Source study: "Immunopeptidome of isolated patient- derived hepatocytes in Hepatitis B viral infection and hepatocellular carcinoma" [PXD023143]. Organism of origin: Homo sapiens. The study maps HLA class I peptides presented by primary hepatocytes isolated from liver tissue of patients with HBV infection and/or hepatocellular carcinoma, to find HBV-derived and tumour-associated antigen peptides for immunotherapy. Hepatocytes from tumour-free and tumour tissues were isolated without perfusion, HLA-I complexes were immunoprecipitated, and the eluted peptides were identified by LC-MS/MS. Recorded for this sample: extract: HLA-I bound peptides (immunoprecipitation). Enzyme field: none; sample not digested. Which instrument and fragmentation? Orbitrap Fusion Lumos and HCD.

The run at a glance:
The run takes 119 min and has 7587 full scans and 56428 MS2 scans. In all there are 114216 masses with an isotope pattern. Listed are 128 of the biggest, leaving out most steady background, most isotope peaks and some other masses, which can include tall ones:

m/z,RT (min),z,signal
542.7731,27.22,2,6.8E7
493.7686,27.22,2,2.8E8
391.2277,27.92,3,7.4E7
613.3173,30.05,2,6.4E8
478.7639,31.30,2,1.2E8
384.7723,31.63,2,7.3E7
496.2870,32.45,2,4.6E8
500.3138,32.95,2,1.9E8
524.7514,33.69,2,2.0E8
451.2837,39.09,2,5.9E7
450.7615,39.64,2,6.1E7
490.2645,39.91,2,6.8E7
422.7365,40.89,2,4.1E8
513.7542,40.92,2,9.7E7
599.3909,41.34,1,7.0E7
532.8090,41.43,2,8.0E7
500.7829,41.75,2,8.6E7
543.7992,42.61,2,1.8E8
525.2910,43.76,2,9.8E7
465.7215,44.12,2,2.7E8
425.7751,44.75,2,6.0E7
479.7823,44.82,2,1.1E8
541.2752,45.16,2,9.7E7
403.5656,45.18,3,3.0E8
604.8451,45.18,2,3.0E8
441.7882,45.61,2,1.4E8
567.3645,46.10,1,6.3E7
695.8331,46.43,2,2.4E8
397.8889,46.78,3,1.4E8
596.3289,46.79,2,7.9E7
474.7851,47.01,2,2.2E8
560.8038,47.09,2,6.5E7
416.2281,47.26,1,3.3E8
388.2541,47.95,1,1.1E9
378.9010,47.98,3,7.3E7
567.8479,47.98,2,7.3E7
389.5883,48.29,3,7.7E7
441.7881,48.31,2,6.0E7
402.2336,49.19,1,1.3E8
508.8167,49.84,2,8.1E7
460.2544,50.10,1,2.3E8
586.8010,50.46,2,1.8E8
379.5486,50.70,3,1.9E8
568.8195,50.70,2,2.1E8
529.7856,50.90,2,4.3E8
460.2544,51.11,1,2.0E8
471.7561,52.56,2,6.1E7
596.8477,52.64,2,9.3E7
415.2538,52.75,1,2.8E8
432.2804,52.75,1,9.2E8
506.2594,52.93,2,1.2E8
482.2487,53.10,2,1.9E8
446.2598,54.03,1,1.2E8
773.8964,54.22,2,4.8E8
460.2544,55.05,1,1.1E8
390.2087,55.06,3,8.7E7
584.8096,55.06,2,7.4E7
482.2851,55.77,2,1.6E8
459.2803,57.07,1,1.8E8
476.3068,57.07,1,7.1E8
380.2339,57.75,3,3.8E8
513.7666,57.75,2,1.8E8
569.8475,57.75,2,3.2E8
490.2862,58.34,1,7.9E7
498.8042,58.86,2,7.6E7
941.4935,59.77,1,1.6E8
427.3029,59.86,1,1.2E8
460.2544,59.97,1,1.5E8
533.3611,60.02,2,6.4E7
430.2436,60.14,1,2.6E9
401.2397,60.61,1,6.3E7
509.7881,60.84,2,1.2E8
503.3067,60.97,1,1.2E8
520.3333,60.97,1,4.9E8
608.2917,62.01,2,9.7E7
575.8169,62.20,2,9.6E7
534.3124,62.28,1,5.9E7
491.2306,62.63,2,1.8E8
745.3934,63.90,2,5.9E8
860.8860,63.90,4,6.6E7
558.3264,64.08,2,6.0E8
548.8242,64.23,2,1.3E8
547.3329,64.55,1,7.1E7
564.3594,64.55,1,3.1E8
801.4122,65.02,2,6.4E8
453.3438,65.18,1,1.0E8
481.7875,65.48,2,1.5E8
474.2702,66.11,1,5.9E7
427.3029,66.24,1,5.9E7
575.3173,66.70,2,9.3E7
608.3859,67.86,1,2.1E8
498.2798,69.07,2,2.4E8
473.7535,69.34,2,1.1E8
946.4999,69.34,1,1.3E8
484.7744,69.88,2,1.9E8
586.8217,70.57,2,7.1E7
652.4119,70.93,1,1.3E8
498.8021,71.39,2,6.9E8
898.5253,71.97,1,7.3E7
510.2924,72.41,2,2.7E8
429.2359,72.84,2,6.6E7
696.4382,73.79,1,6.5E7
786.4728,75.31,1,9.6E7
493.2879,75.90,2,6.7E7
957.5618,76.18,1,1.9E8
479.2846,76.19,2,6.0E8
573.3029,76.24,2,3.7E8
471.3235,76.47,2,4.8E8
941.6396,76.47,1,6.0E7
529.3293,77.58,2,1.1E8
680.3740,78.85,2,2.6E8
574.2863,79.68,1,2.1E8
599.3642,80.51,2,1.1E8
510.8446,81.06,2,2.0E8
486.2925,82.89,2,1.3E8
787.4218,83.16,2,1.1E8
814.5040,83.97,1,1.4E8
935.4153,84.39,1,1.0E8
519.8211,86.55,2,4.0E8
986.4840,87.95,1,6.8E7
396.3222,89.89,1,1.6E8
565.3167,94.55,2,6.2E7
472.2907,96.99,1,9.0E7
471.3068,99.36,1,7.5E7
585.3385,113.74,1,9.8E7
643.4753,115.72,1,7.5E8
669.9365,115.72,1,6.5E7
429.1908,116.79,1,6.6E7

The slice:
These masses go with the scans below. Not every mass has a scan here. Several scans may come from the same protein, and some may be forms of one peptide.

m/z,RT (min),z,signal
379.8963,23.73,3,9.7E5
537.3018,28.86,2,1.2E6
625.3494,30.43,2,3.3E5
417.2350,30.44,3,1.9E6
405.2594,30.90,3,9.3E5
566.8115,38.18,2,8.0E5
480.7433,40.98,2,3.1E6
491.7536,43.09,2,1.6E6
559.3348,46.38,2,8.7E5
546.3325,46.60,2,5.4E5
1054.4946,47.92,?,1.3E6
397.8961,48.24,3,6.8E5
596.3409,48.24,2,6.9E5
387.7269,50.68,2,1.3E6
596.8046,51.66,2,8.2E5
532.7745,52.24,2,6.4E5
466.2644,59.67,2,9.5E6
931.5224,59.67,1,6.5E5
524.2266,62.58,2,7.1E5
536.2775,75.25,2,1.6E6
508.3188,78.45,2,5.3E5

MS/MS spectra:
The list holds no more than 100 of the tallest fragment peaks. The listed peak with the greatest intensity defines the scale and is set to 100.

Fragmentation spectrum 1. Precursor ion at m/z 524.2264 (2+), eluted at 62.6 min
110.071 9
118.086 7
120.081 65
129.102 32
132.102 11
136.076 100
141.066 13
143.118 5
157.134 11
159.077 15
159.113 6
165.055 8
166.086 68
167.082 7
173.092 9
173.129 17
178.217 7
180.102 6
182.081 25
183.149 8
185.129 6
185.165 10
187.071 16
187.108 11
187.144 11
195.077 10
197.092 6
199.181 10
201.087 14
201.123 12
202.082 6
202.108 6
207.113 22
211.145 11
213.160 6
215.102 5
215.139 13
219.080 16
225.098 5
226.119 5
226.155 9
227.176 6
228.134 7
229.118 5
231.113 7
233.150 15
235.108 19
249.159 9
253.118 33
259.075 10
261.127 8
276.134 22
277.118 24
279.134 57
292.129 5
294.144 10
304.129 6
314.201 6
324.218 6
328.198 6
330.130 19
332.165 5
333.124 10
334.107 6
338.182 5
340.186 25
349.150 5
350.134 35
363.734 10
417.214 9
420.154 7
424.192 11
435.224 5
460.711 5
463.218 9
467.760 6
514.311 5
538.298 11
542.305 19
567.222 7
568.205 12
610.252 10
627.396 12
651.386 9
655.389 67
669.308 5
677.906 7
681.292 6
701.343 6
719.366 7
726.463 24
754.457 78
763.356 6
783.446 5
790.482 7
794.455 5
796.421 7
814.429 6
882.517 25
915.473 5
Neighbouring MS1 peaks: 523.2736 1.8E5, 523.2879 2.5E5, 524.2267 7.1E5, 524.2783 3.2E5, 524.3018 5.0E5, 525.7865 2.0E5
Match: ADYIM[Oxidation]ANSF (confident, 99%)
Source protein: Gamma-adducin (ADD3, Q9UEY8)
Peak identities: immonium F 120.081; immonium Y 136.076; a_2 159.077; y_1 166.086; b_2 187.071; y_2-H2O 235.108; y_2 253.118; internal IM[Oxidation]A 332.165; internal M[Oxidation]AN 333.124; y_3-H2O 349.150; b_3 350.134; internal M[Oxidation]ANS 420.154; internal YIM[Oxidation] 424.192; a_4 435.224; b_4 463.218; y_5-H2O 567.222; y_5-NH3 568.205; b_5 610.252; b_6 681.292
Likely also present: SQRAVLVQF/2 at m/z 524.30, with y_2 294.144; b_5 542.305; b_6 655.389; b_7 754.457; b_8 882.517

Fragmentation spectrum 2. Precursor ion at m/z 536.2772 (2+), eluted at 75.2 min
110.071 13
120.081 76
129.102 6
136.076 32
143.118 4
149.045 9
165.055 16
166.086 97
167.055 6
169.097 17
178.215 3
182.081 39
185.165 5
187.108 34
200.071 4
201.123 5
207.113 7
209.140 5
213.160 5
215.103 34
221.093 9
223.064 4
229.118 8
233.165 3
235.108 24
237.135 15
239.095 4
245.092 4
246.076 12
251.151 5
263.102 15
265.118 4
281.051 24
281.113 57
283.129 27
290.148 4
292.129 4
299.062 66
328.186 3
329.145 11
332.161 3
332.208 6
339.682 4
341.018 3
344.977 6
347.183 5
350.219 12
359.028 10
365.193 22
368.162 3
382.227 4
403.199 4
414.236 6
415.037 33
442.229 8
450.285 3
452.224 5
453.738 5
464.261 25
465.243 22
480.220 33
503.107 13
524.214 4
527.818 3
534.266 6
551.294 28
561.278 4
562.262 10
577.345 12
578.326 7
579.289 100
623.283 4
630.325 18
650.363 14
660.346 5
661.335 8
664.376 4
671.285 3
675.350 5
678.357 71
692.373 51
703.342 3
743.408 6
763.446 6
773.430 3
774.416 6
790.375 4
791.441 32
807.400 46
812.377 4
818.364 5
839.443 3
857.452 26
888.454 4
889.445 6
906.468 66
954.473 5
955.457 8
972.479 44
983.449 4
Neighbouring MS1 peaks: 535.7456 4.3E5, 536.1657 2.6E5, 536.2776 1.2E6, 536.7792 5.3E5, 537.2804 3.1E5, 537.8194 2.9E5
Match: VDNLHVLDF (confident, 99%)
Source protein: Gamma-adducin (ADD3, Q9UEY8)
Peak identities: immonium H 110.071; immonium F 120.081; y_1 166.086; internal VL-CO 185.165; a_2 187.108; internal LD-CO 201.123; internal HV-CO 209.140; internal VL 213.160; b_2 215.103; internal LD 229.118; internal HV 237.135; internal LH 251.151; y_2-H2O 263.102; y_2 281.113; b_5 2+ 290.148; internal VLD 328.186; b_3 329.145; b_6 2+ 339.682; internal LHV 350.219; internal NLH 365.193; a_4 414.236; b_4 442.229; b_8 2+ 453.738; internal NLHV 464.261; internal HVLD 465.243; internal DNLH 480.220; a_5 551.294; b_5-H2O 561.278; b_5-NH3 562.262; b_5 579.289; y_5 630.325; a_6 650.363; b_6-H2O 660.346; b_6-NH3 661.335; b_6 678.357; y_6 743.408; a_7 763.446; b_7-H2O 773.430; b_7-NH3 774.416; b_7 791.441; y_7-H2O 839.443; y_7 857.452; b_8-H2O 888.454; b_8-NH3 889.445; b_8 906.468; y_8-H2O 954.473; y_8-NH3 955.457; y_8 972.479

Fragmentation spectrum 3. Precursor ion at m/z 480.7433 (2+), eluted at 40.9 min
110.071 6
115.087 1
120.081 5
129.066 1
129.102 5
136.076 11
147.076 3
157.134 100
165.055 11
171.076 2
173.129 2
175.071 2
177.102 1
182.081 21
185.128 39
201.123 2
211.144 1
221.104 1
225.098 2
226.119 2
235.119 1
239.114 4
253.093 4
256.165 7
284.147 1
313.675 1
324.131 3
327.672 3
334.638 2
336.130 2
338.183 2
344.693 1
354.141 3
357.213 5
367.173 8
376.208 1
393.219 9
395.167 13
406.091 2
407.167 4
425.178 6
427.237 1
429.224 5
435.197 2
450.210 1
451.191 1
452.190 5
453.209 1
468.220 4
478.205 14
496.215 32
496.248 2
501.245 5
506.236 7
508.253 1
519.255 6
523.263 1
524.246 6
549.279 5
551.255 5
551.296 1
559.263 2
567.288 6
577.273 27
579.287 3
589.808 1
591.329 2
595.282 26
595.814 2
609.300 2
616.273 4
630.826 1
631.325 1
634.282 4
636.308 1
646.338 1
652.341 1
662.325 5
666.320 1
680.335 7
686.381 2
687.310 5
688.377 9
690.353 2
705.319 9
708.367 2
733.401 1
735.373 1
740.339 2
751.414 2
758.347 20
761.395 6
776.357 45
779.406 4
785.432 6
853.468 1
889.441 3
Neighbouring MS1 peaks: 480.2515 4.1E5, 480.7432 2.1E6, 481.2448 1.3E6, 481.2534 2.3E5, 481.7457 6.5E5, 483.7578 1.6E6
Match: ALAADHTVY (confident, 99%)
Source protein: Quinone oxidoreductase (CRYZ, Q08257)
Peak identities: immonium H 110.071; immonium Y 136.076; a_2 157.134; internal TV-CO 173.129; y_1 182.081; b_2 185.128; internal TV 201.123; internal HT-H2O 221.104; internal DH-CO 225.098; internal HT 239.114; internal DH 253.093; b_3 256.165; internal ADH 324.131; internal DHT-H2O 336.130; internal HTV 338.183; internal DHT 354.141; internal AADH 395.167; internal ADHT 425.178; internal DHTV 453.209; y_4-H2O 501.245; y_4 519.255; a_6 551.296; b_6 579.287; y_5-H2O 616.273; y_5 634.282; a_7 652.341; b_7-H2O 662.325; b_7 680.335; y_6-H2O 687.310; y_6 705.319; a_8 751.414; y_7-H2O 758.347; b_8-H2O 761.395; y_7 776.357; b_8 779.406; y_8 889.441

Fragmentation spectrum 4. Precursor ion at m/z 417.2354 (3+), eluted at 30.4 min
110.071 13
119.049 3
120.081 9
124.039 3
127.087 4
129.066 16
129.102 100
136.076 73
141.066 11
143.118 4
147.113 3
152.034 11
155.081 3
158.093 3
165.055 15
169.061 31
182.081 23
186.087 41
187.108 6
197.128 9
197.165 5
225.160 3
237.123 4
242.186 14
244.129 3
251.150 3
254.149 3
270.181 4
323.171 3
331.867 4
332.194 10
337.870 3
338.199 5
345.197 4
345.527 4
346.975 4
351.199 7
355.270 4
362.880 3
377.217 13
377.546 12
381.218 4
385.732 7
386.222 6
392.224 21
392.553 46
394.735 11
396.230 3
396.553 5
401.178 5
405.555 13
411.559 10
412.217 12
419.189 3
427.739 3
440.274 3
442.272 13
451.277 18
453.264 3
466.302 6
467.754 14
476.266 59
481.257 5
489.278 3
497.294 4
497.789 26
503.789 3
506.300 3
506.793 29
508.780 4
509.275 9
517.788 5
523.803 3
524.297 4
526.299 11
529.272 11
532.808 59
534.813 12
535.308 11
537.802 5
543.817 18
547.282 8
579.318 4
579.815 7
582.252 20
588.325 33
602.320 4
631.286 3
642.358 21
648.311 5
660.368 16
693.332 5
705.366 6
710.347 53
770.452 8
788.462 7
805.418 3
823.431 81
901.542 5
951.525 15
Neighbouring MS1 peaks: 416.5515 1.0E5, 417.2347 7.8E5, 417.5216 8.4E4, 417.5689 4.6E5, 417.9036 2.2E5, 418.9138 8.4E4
Match: GQIKIKREDY (confident, 99%)
Source protein: Deoxynucleoside triphosphate triphosphohydrolase SAMHD1 (SAMHD1, Q9Y3Z3)
Peak identities: immonium Y 136.076; a_2 158.093; b_2-NH3 169.061; y_1 182.081; b_2 186.087; internal IK 242.186; internal IKI 355.270; internal RED 401.178; precursor-NH3 3+ 411.559; y_6 2+ 412.217; y_7-NH3 2+ 467.754; y_7 2+ 476.266; y_8-H2O 2+ 523.803; y_8-NH3 2+ 524.297; b_9-NH3 2+ 526.299; internal KRED 529.272; y_8 2+ 532.808; b_9 2+ 534.813; y_4 582.252; y_9-NH3 2+ 588.325; y_5 710.347; y_6-H2O 805.418; y_6 823.431; y_7 951.525

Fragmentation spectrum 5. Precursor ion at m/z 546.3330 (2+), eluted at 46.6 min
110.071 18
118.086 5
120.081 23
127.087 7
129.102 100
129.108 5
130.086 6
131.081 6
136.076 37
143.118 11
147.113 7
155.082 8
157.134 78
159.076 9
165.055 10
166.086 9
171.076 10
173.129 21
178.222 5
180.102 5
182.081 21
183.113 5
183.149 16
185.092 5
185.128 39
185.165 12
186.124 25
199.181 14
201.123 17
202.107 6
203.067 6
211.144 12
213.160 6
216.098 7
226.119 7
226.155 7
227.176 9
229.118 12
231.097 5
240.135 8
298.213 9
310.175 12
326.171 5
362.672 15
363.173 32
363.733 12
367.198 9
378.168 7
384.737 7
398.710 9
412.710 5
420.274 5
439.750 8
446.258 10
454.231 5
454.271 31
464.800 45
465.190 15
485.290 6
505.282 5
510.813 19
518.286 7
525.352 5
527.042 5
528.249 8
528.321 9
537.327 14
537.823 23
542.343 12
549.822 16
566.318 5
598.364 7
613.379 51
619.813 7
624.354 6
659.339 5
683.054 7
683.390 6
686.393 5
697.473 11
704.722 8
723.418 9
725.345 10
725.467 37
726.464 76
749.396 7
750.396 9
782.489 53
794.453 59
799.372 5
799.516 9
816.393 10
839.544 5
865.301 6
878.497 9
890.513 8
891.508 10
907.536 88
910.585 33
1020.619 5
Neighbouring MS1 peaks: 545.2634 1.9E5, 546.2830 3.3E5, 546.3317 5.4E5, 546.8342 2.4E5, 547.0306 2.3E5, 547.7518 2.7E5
Match: ALIARSLGKY (confident, 99%)
Source protein: Large ribosomal subunit protein uL30 (RPL7, P18124)
Peak identities: immonium Y 136.076; a_2 157.134; y_1 182.081; b_2 185.128; b_3 298.213; y_2 310.175; y_3 367.198; y_8 2+ 454.271; y_9 2+ 510.813; b_5 525.352; precursor-H2O 2+ 537.327; precursor-NH3 2+ 537.823; a_7 697.473; y_6 723.418; b_7 725.467; b_8 782.489; y_7 794.453; y_8-NH3 890.513; y_8 907.536; b_9 910.585; y_9 1020.619

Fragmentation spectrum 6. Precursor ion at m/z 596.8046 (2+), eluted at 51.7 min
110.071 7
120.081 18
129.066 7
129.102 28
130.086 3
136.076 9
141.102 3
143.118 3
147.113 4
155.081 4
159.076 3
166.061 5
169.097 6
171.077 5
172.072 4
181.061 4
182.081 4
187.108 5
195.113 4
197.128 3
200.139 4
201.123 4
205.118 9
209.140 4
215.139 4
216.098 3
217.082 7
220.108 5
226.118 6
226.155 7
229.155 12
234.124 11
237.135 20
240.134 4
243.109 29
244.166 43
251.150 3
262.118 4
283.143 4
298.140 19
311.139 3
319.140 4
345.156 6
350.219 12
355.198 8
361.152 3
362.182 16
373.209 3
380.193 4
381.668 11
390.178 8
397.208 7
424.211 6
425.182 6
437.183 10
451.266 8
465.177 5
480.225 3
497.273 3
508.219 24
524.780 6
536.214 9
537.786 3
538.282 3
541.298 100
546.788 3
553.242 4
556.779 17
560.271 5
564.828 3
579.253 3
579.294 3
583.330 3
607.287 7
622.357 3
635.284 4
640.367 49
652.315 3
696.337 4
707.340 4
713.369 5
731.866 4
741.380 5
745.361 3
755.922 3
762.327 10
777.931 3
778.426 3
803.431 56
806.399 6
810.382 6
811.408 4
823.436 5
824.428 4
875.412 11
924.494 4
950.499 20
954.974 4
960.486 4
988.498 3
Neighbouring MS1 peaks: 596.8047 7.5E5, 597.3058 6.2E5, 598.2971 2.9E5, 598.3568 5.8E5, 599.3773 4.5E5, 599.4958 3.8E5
Match: AGNFYVPAEPK (confident, 99%)
Source protein: Large ribosomal subunit protein uL30 (RPL7, P18124)
Peak identities: immonium F 120.081; b_2 129.066; y_1-H2O 129.102; y_1-NH3 130.086; immonium Y 136.076; internal PA-CO 141.102; y_1 147.113; internal PA 169.097; internal GN 172.072; internal VP 197.128; y_2-H2O 226.155; internal NF-CO 234.124; b_3 243.109; y_2 244.166; internal NF 262.118; internal FY-CO 283.143; internal PAE 298.140; internal FY 311.139; internal GNF 319.140; y_3-H2O 355.198; a_4 362.182; y_3 373.209; b_4 390.178; internal VPAE 397.208; internal NFY 425.182; b_5-NH3 536.214; y_5 541.298; b_5 553.242; y_6-H2O 622.357; b_6-NH3 635.284; y_6 640.367; b_6 652.315; y_7 803.431; y_8 950.499

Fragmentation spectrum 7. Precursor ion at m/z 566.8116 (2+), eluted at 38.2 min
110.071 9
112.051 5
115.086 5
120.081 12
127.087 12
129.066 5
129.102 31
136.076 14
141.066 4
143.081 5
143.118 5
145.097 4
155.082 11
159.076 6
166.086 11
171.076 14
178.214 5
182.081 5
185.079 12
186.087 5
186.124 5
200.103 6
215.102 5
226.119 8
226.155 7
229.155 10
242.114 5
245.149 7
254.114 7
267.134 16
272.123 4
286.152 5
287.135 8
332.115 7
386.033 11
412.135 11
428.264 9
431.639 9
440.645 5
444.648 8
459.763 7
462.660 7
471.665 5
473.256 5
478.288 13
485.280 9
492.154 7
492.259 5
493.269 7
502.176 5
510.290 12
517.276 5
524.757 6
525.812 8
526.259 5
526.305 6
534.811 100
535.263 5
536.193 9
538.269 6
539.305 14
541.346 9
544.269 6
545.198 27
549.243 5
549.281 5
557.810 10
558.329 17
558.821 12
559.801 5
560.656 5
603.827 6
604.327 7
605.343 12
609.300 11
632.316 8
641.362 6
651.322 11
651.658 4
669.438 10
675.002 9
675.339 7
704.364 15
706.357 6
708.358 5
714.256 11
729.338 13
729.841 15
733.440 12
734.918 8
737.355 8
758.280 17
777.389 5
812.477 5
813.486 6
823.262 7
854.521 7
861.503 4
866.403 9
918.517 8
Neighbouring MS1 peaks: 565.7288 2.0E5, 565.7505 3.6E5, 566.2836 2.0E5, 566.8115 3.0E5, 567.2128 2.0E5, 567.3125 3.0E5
Match: [Acetyl]-ATGQKLM[Oxidation]RAV (probable, 90%)
Source protein: Quinone oxidoreductase (CRYZ, Q08257)
Peak identities: b_2 215.102; b_3-H2O 254.114; b_3 272.123; y_4-CH4SO 428.264; y_8 2+ 459.763; y_9-CH4SO 2+ 478.288; y_4 492.259; y_9 2+ 510.290; precursor-CH4SO 2+ 534.811; y_5-CH4SO 541.346; precursor-H2O 2+ 557.810; y_5 605.343; b_6 641.362; y_6-CH4SO 669.438; y_6 733.440; y_8-CH4SO 854.521; y_7 861.503; y_8 918.517

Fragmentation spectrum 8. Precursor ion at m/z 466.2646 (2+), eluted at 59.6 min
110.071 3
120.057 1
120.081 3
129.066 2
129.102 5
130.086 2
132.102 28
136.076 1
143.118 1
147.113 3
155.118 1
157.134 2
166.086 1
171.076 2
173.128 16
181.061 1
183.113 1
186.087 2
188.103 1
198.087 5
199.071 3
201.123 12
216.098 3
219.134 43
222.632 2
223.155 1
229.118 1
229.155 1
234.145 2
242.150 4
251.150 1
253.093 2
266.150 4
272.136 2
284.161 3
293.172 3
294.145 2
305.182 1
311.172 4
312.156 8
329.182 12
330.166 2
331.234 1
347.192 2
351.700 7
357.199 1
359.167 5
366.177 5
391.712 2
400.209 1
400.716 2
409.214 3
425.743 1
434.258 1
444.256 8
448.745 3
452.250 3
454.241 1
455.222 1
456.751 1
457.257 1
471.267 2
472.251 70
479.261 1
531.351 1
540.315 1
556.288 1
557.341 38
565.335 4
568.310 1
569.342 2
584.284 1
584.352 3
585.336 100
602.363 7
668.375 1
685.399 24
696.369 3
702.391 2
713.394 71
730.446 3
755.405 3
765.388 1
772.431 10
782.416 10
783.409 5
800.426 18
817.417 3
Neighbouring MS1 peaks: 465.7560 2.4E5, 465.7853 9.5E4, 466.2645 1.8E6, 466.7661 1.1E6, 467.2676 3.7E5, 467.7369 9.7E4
Match: RDSLIQSL (confident, 99%)
Source protein: DNA repair protein RAD50 (RAD50, Q92878)
Peak identities: y_1 132.102; internal QS-CO 188.103; internal QS-H2O 198.087; y_2-H2O 201.123; internal QS 216.098; y_2 219.134; internal IQ 242.150; b_2 272.136; b_5 2+ 293.172; y_3-H2O 329.182; y_3-NH3 330.166; y_3 347.192; b_6 2+ 357.199; b_3 359.167; b_7-H2O 2+ 391.712; b_7 2+ 400.716; a_4 444.256; b_4-H2O 454.241; b_4-NH3 455.222; precursor-H2O 2+ 457.257; b_4 472.251; a_5 557.341; b_5-NH3 568.310; b_5 585.336; a_6 685.399; b_6-NH3 696.369; b_6 713.394; a_7 772.431; b_7-H2O 782.416; b_7 800.426

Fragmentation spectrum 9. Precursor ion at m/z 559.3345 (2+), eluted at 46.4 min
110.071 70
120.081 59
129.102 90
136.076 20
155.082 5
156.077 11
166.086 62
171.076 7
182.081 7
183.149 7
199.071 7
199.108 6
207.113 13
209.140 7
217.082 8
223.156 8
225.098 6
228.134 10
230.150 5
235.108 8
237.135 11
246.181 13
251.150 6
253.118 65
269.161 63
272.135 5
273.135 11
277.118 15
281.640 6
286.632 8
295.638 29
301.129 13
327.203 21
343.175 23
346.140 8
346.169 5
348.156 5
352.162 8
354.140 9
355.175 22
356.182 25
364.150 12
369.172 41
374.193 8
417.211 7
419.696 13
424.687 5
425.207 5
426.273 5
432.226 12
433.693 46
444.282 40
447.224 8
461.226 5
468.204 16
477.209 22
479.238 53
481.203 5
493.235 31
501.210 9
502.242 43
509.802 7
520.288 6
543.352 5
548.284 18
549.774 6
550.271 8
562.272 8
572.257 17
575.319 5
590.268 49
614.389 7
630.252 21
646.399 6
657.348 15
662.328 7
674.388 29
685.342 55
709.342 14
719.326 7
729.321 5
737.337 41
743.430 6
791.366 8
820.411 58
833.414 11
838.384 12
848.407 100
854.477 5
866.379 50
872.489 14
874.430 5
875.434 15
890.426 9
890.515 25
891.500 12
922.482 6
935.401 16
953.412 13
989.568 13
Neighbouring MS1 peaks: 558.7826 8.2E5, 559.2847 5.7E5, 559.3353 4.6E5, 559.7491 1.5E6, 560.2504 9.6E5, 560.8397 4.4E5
Match: KVFEAVPTKV (probable, 90%)
Source protein: DEP domain-containing protein 7 (DEPDC7, Q96QD5)
Peak identities: immonium F 120.081; y_2 246.181; y_4-H2O 426.273; y_4 444.282; y_5 543.352; b_5 575.319; y_6 614.389; b_6 674.388; y_7 743.430; b_8-H2O 854.477; b_8 872.489; y_9 989.568
Likely also present: HVHSEFESF/2 at m/z 559.75, with y_1 166.086; b_2 237.135; y_2 253.118; b_3 374.193; b_4 461.226; b_5 590.268; b_6 737.337; b_7 866.379; b_8 953.412

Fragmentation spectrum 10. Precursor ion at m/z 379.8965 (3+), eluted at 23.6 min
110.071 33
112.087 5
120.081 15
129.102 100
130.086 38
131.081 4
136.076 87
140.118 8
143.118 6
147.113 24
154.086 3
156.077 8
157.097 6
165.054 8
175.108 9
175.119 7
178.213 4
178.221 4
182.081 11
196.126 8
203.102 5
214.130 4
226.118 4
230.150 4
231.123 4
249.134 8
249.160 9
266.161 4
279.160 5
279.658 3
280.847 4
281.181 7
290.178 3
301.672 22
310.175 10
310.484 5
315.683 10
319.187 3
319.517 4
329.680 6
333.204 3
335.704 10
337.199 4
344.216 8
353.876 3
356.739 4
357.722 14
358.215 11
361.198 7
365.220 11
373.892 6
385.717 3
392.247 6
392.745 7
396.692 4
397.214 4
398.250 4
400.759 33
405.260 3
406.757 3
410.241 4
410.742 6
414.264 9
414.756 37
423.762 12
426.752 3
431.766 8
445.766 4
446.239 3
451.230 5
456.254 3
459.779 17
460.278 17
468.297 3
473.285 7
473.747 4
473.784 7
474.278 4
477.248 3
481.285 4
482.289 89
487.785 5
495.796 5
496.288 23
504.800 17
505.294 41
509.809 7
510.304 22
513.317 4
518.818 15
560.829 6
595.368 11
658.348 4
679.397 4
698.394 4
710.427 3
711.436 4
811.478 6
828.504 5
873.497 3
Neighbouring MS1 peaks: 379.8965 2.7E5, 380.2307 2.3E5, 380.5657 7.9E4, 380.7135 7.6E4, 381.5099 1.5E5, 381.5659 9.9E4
Match: TTSRRILYK (confident, 99%)
Source protein: U5 small nuclear ribonucleoprotein 40 kDa protein (SNRNP40, Q96DI7)
Peak identities: immonium R-NH3 112.087; y_1-H2O 129.102; y_1-NH3 130.086; immonium Y 136.076; y_1 147.113; a_2 175.108; b_2 203.102; b_5 2+ 301.672; y_2 310.175; b_6 2+ 358.215; precursor-H2O 3+ 373.892; b_7 2+ 414.756; b_4 446.239; y_7-NH3 2+ 459.779; y_7-NH3 2+ isotope 460.278; y_7 2+ 468.297; b_8 2+ 496.288; y_8-H2O 2+ 509.809; y_8-NH3 2+ 510.304; y_8 2+ 518.818; b_6-NH3 698.394; b_7-NH3 811.478; b_7 828.504

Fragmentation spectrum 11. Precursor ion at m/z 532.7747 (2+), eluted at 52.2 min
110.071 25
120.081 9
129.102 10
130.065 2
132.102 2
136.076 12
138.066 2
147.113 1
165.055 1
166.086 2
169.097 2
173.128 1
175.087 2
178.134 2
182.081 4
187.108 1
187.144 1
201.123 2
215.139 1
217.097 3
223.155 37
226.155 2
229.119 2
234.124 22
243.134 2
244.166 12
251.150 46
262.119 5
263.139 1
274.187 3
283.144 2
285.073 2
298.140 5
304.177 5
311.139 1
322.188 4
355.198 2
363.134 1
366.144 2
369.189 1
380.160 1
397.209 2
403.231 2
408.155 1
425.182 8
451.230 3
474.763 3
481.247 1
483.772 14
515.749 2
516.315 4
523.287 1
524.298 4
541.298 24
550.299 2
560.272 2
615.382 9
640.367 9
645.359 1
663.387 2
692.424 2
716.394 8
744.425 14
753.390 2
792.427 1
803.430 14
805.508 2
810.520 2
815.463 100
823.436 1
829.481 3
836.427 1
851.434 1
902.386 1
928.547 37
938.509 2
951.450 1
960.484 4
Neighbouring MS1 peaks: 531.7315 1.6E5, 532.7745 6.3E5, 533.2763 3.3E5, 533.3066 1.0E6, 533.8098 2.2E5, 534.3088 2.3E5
Against scan 6, this peptide measures about 128.06 Da lighter. The peaks in common include scan 6's y_1, y_2, y_5, y_6 and y_7. Shifted by that mass: scan 6's b_4 to 262.119 (b_2 here), b_5 to 425.182 (b_3 here).
Match: NFYVPAEPK (confident, 99%)
Source protein: Large ribosomal subunit protein uL30 (RPL7, P18124)
Peak identities: immonium F 120.081; y_1-H2O 129.102; immonium Y 136.076; y_1 147.113; y_2-H2O 226.155; a_2 234.124; y_2 244.166; b_2 262.119; internal PAE 298.140; y_3-H2O 355.198; internal VPAE 397.209; b_3-NH3 408.155; b_3 425.182; y_5-H2O 523.287; y_5 541.298; y_6 640.367; y_7 803.430
Likely also present: HLAEVLERV/2 at m/z 533.31, with b_2 251.150; y_2 274.187; b_3 322.188; y_3 403.231; b_4 451.230; y_4 516.315; b_5 550.299; y_5 615.382; b_6 663.387; y_6 744.425; b_7 792.427; y_7 815.463; y_8 928.547

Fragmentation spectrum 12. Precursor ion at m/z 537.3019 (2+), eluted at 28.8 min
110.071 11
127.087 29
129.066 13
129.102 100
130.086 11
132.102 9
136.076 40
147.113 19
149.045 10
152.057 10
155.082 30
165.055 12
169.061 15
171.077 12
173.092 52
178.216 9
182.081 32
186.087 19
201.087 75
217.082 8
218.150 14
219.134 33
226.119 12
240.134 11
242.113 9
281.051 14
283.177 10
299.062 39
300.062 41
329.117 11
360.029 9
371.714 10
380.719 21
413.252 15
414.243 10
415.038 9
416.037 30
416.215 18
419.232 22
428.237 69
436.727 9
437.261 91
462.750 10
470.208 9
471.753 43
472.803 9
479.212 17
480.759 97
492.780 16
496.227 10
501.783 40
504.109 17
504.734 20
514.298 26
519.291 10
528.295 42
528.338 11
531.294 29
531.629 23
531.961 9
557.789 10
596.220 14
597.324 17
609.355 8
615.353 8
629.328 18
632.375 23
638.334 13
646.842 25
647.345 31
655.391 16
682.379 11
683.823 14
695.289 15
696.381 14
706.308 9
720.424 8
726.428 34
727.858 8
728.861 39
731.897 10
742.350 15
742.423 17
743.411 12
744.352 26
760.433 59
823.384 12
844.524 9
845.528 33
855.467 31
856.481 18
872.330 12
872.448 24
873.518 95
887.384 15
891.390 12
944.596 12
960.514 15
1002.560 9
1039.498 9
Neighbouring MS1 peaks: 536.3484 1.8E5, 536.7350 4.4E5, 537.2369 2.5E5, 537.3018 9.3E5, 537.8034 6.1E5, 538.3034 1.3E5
Match: AELQRKESL (confident, 99%)
Source protein: Pleckstrin homology domain-containing family M member 1 (PLEKHM1, Q9Y4G2)
Peak identities: y_1 132.102; a_2 173.092; b_2 201.087; y_2 219.134; y_6-H2O 2+ 371.714; y_6 2+ 380.719; internal RKE 414.243; b_7-H2O 2+ 419.232; b_7 2+ 428.237; y_7 2+ 437.261; b_8-H2O 2+ 462.750; b_8 2+ 471.753; y_8-H2O 2+ 492.780; y_8 2+ 501.783; precursor-H2O 2+ 528.295; y_5-NH3 615.353; y_5 632.375; b_6 726.428; y_6-H2O 742.423; y_6-NH3 743.411; y_6 760.433; b_7 855.467; y_7-NH3 856.481; y_7 873.518; y_8 1002.560

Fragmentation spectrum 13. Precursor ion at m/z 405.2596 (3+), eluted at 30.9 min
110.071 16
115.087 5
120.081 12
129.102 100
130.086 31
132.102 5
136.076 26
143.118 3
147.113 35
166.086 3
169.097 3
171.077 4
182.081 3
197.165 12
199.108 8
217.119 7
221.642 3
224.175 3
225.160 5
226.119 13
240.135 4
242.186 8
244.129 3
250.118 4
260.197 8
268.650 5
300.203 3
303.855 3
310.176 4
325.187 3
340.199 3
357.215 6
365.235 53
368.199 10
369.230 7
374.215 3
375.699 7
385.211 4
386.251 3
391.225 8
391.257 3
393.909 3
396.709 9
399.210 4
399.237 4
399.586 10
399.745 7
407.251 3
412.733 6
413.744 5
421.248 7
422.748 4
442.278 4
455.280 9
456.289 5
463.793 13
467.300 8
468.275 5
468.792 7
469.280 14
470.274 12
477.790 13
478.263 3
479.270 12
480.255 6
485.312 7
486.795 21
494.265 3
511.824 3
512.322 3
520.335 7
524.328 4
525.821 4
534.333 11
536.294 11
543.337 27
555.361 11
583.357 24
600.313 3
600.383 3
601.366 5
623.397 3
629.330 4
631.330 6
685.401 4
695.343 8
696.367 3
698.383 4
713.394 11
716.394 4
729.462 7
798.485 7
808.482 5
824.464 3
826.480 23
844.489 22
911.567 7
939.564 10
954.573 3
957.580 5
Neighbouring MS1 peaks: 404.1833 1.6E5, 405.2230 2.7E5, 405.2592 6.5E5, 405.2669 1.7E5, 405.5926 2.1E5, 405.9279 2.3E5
Match: KLKDAREILK (confident, 99%)
Source protein: Deoxynucleoside triphosphate triphosphohydrolase SAMHD1 (SAMHD1, Q9Y3Z3)
Peak identities: y_1-H2O 129.102; y_1-NH3 130.086; y_1 147.113; b_2-H2O 224.175; b_2-NH3 225.160; b_2 242.186; y_2 260.197; internal LKD 357.215; y_6 2+ 365.235; internal REI 399.237; precursor-NH3 3+ 399.586; b_7-NH3 2+ 412.733; y_7-H2O 2+ 413.744; b_7 2+ 421.248; y_7 2+ 422.748; b_4-H2O 467.300; b_8-NH3 2+ 469.280; internal AREI 470.274; b_8 2+ 477.790; b_4 485.312; y_8 2+ 486.795; internal REIL 512.322; b_9-NH3 2+ 525.821; b_9 2+ 534.333; y_9 2+ 543.337; y_6 729.462; b_7-NH3 824.464; y_7-H2O 826.480; y_7 844.489; b_8 954.573

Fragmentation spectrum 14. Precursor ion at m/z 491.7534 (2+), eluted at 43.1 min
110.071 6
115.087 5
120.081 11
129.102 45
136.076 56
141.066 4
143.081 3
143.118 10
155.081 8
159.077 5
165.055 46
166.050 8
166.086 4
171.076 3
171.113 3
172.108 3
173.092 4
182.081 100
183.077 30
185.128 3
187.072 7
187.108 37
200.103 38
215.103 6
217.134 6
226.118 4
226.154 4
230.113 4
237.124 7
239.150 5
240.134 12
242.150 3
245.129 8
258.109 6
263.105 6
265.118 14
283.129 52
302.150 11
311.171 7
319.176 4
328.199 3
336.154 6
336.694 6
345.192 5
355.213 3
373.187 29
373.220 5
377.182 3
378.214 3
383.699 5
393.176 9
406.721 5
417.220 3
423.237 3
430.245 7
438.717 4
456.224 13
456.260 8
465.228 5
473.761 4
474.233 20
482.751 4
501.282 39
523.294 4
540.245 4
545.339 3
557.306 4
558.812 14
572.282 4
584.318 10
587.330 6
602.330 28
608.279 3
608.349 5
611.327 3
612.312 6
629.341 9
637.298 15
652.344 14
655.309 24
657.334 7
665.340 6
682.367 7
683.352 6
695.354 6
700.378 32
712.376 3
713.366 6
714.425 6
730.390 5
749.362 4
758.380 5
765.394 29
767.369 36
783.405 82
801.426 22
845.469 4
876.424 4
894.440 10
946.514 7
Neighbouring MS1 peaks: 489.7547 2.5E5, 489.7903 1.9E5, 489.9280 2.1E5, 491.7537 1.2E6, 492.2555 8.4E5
Match: AQKPFGATY (confident, 99%)
Source protein: DEP domain-containing protein 7 (DEPDC7, Q96QD5)
Peak identities: immonium F 120.081; immonium Y 136.076; internal AT-H2O 155.081; a_2 172.108; internal AT 173.092; y_1 182.081; b_2-NH3 183.077; b_2 200.103; internal PF-CO 217.134; internal KP 226.154; internal GAT 230.113; internal PF 245.129; y_2-H2O 265.118; y_2 283.129; internal PFG 302.150; b_3-NH3 311.171; b_3 328.199; y_3-H2O 336.154; internal PFGA 373.187; internal FGAT 377.182; y_4-H2O 393.176; internal KPFG 430.245; internal PFGAT 474.233; precursor-H2O 2+ 482.751; internal QKPF 501.282; y_5-H2O 540.245; b_6-H2O 611.327; b_6-NH3 612.312; b_6 629.341; y_6-H2O 637.298; y_6 655.309; b_7-H2O 682.367; b_7-NH3 683.352; b_7 700.378; y_7-H2O 765.394; y_7 783.405; b_8 801.426; y_8-NH3 894.440

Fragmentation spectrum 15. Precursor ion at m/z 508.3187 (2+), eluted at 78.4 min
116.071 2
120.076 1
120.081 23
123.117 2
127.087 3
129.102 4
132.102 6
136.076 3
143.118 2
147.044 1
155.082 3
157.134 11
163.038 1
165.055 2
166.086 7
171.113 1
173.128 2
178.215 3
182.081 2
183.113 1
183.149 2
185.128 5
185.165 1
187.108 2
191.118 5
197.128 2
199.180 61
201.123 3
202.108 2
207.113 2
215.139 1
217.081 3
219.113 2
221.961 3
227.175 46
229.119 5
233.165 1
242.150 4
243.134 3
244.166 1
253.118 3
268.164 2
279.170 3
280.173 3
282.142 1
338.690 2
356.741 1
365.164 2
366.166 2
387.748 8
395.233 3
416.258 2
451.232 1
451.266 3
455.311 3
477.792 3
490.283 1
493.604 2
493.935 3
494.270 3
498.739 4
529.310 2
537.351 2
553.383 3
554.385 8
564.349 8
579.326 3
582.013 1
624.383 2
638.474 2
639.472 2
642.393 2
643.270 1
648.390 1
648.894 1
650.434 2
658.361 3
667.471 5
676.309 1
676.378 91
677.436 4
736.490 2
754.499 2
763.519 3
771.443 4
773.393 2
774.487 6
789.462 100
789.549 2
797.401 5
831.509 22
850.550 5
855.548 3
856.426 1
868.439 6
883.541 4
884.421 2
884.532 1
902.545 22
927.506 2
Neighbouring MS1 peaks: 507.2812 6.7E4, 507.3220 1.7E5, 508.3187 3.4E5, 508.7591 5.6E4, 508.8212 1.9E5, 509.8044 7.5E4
Match: IIIPRGLSF (confident, 98%)
Source protein: Gamma-adducin (ADD3, Q9UEY8)
Peak identities: immonium F 120.081; internal GL-CO 143.118; y_1 166.086; internal GL 171.113; internal LS-CO 173.128; internal LS-H2O 183.113; a_2 199.180; internal LS 201.123; b_2 227.175; y_2 253.118; y_6 2+ 338.690; y_7 2+ 395.233; y_5 579.326; b_6 650.434; y_6-H2O 658.361; y_6 676.378; b_7 763.519; y_7-H2O 771.443; y_7 789.462; b_8 850.550; y_8-H2O 884.532; y_8 902.545

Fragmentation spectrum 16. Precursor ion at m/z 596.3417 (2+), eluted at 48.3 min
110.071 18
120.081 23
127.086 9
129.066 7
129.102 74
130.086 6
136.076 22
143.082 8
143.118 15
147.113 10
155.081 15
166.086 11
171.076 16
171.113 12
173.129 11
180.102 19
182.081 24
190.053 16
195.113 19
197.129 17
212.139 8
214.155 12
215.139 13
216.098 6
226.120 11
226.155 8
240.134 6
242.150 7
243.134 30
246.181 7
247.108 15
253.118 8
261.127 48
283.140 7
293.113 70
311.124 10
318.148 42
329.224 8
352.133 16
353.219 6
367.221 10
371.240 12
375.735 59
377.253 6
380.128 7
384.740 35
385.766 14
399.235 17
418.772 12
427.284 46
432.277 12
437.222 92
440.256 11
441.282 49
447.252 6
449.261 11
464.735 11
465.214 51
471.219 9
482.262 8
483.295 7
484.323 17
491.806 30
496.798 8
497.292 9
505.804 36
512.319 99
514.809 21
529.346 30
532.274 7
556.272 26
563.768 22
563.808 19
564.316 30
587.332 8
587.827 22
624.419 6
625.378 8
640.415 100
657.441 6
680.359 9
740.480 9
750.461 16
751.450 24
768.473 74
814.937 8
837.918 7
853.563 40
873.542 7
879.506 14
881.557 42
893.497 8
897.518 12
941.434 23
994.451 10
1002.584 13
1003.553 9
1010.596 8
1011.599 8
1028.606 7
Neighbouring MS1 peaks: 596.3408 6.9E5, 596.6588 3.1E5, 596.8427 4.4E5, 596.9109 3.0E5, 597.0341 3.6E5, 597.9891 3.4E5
Match: REILKQIEY (confident, 99%)
Source protein: Deoxynucleoside triphosphate triphosphohydrolase SAMHD1 (SAMHD1, Q9Y3Z3)
Peak identities: immonium Y 136.076; y_1 182.081; y_2-H2O 293.113; y_2 311.124; a_3 371.240; b_6-H2O 2+ 375.735; b_6 2+ 384.740; b_3 399.235; b_7-H2O 2+ 432.277; b_7 2+ 441.282; a_4 484.323; b_8-H2O 2+ 496.798; b_8-NH3 2+ 497.292; b_8 2+ 505.804; b_4 512.319; precursor-H2O 2+ 587.332; precursor-NH3 2+ 587.827; b_5 640.415; y_5 680.359; a_6 740.480; b_6-H2O 750.461; b_6-NH3 751.450; b_6 768.473; a_7 853.563; b_7 881.557; b_8 1010.596; b_8 isotope 1011.599

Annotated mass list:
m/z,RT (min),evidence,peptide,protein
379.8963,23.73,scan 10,TTSRRILYK,SNRNP40
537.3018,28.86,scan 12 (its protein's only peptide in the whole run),AELQRKESL,PLEKHM1 (rests on one peptide)
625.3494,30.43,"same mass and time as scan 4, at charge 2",GQIKIKREDY,SAMHD1
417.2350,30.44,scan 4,GQIKIKREDY,SAMHD1
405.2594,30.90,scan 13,KLKDAREILK,SAMHD1
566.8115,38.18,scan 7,[Acetyl]-ATGQKLM[Oxidation]RAV,CRYZ
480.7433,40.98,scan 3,ALAADHTVY,CRYZ
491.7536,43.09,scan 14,AQKPFGATY,DEPDC7
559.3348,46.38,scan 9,KVFEAVPTKV,DEPDC7
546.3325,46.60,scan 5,ALIARSLGKY,RPL7
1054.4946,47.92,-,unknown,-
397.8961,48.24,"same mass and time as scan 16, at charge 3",REILKQIEY,SAMHD1
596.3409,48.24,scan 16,REILKQIEY,SAMHD1
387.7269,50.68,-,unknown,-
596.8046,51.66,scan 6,AGNFYVPAEPK,RPL7
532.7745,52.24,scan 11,NFYVPAEPK,RPL7
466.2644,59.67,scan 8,RDSLIQSL,RAD50
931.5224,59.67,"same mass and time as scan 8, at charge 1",RDSLIQSL,RAD50
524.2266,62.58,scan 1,ADYIM[Oxidation]ANSF,ADD3
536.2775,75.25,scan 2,VDNLHVLDF,ADD3
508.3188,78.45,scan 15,IIIPRGLSF,ADD3

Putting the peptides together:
- Scans 1, 2 and 15: 3 peptides of Gamma-adducin (ADD3, Q9UEY8). These scans cover residues 95-103, 173-181 and 330-338 of its 706 residues.
- Scans 3 and 7: 2 peptides of Quinone oxidoreductase (CRYZ, Q08257). These scans cover residues 2-11 and 107-115 of its 329 residues.
- Scans 4, 13 and 16: 3 peptides of Deoxynucleoside triphosphate triphosphohydrolase SAMHD1 (SAMHD1, Q9Y3Z3). These scans cover residues 437-450 and 464-473 of its 626 residues.
- Scans 5, 6 and 11: 3 peptides of Large ribosomal subunit protein uL30 (RPL7, P18124). These scans cover residues 78-88 and 173-182 of its 248 residues.
- Scans 9 and 14: 2 peptides of DEP domain-containing protein 7 (DEPDC7, Q96QD5). These scans cover residues 29-37 and 106-115 of its 511 residues.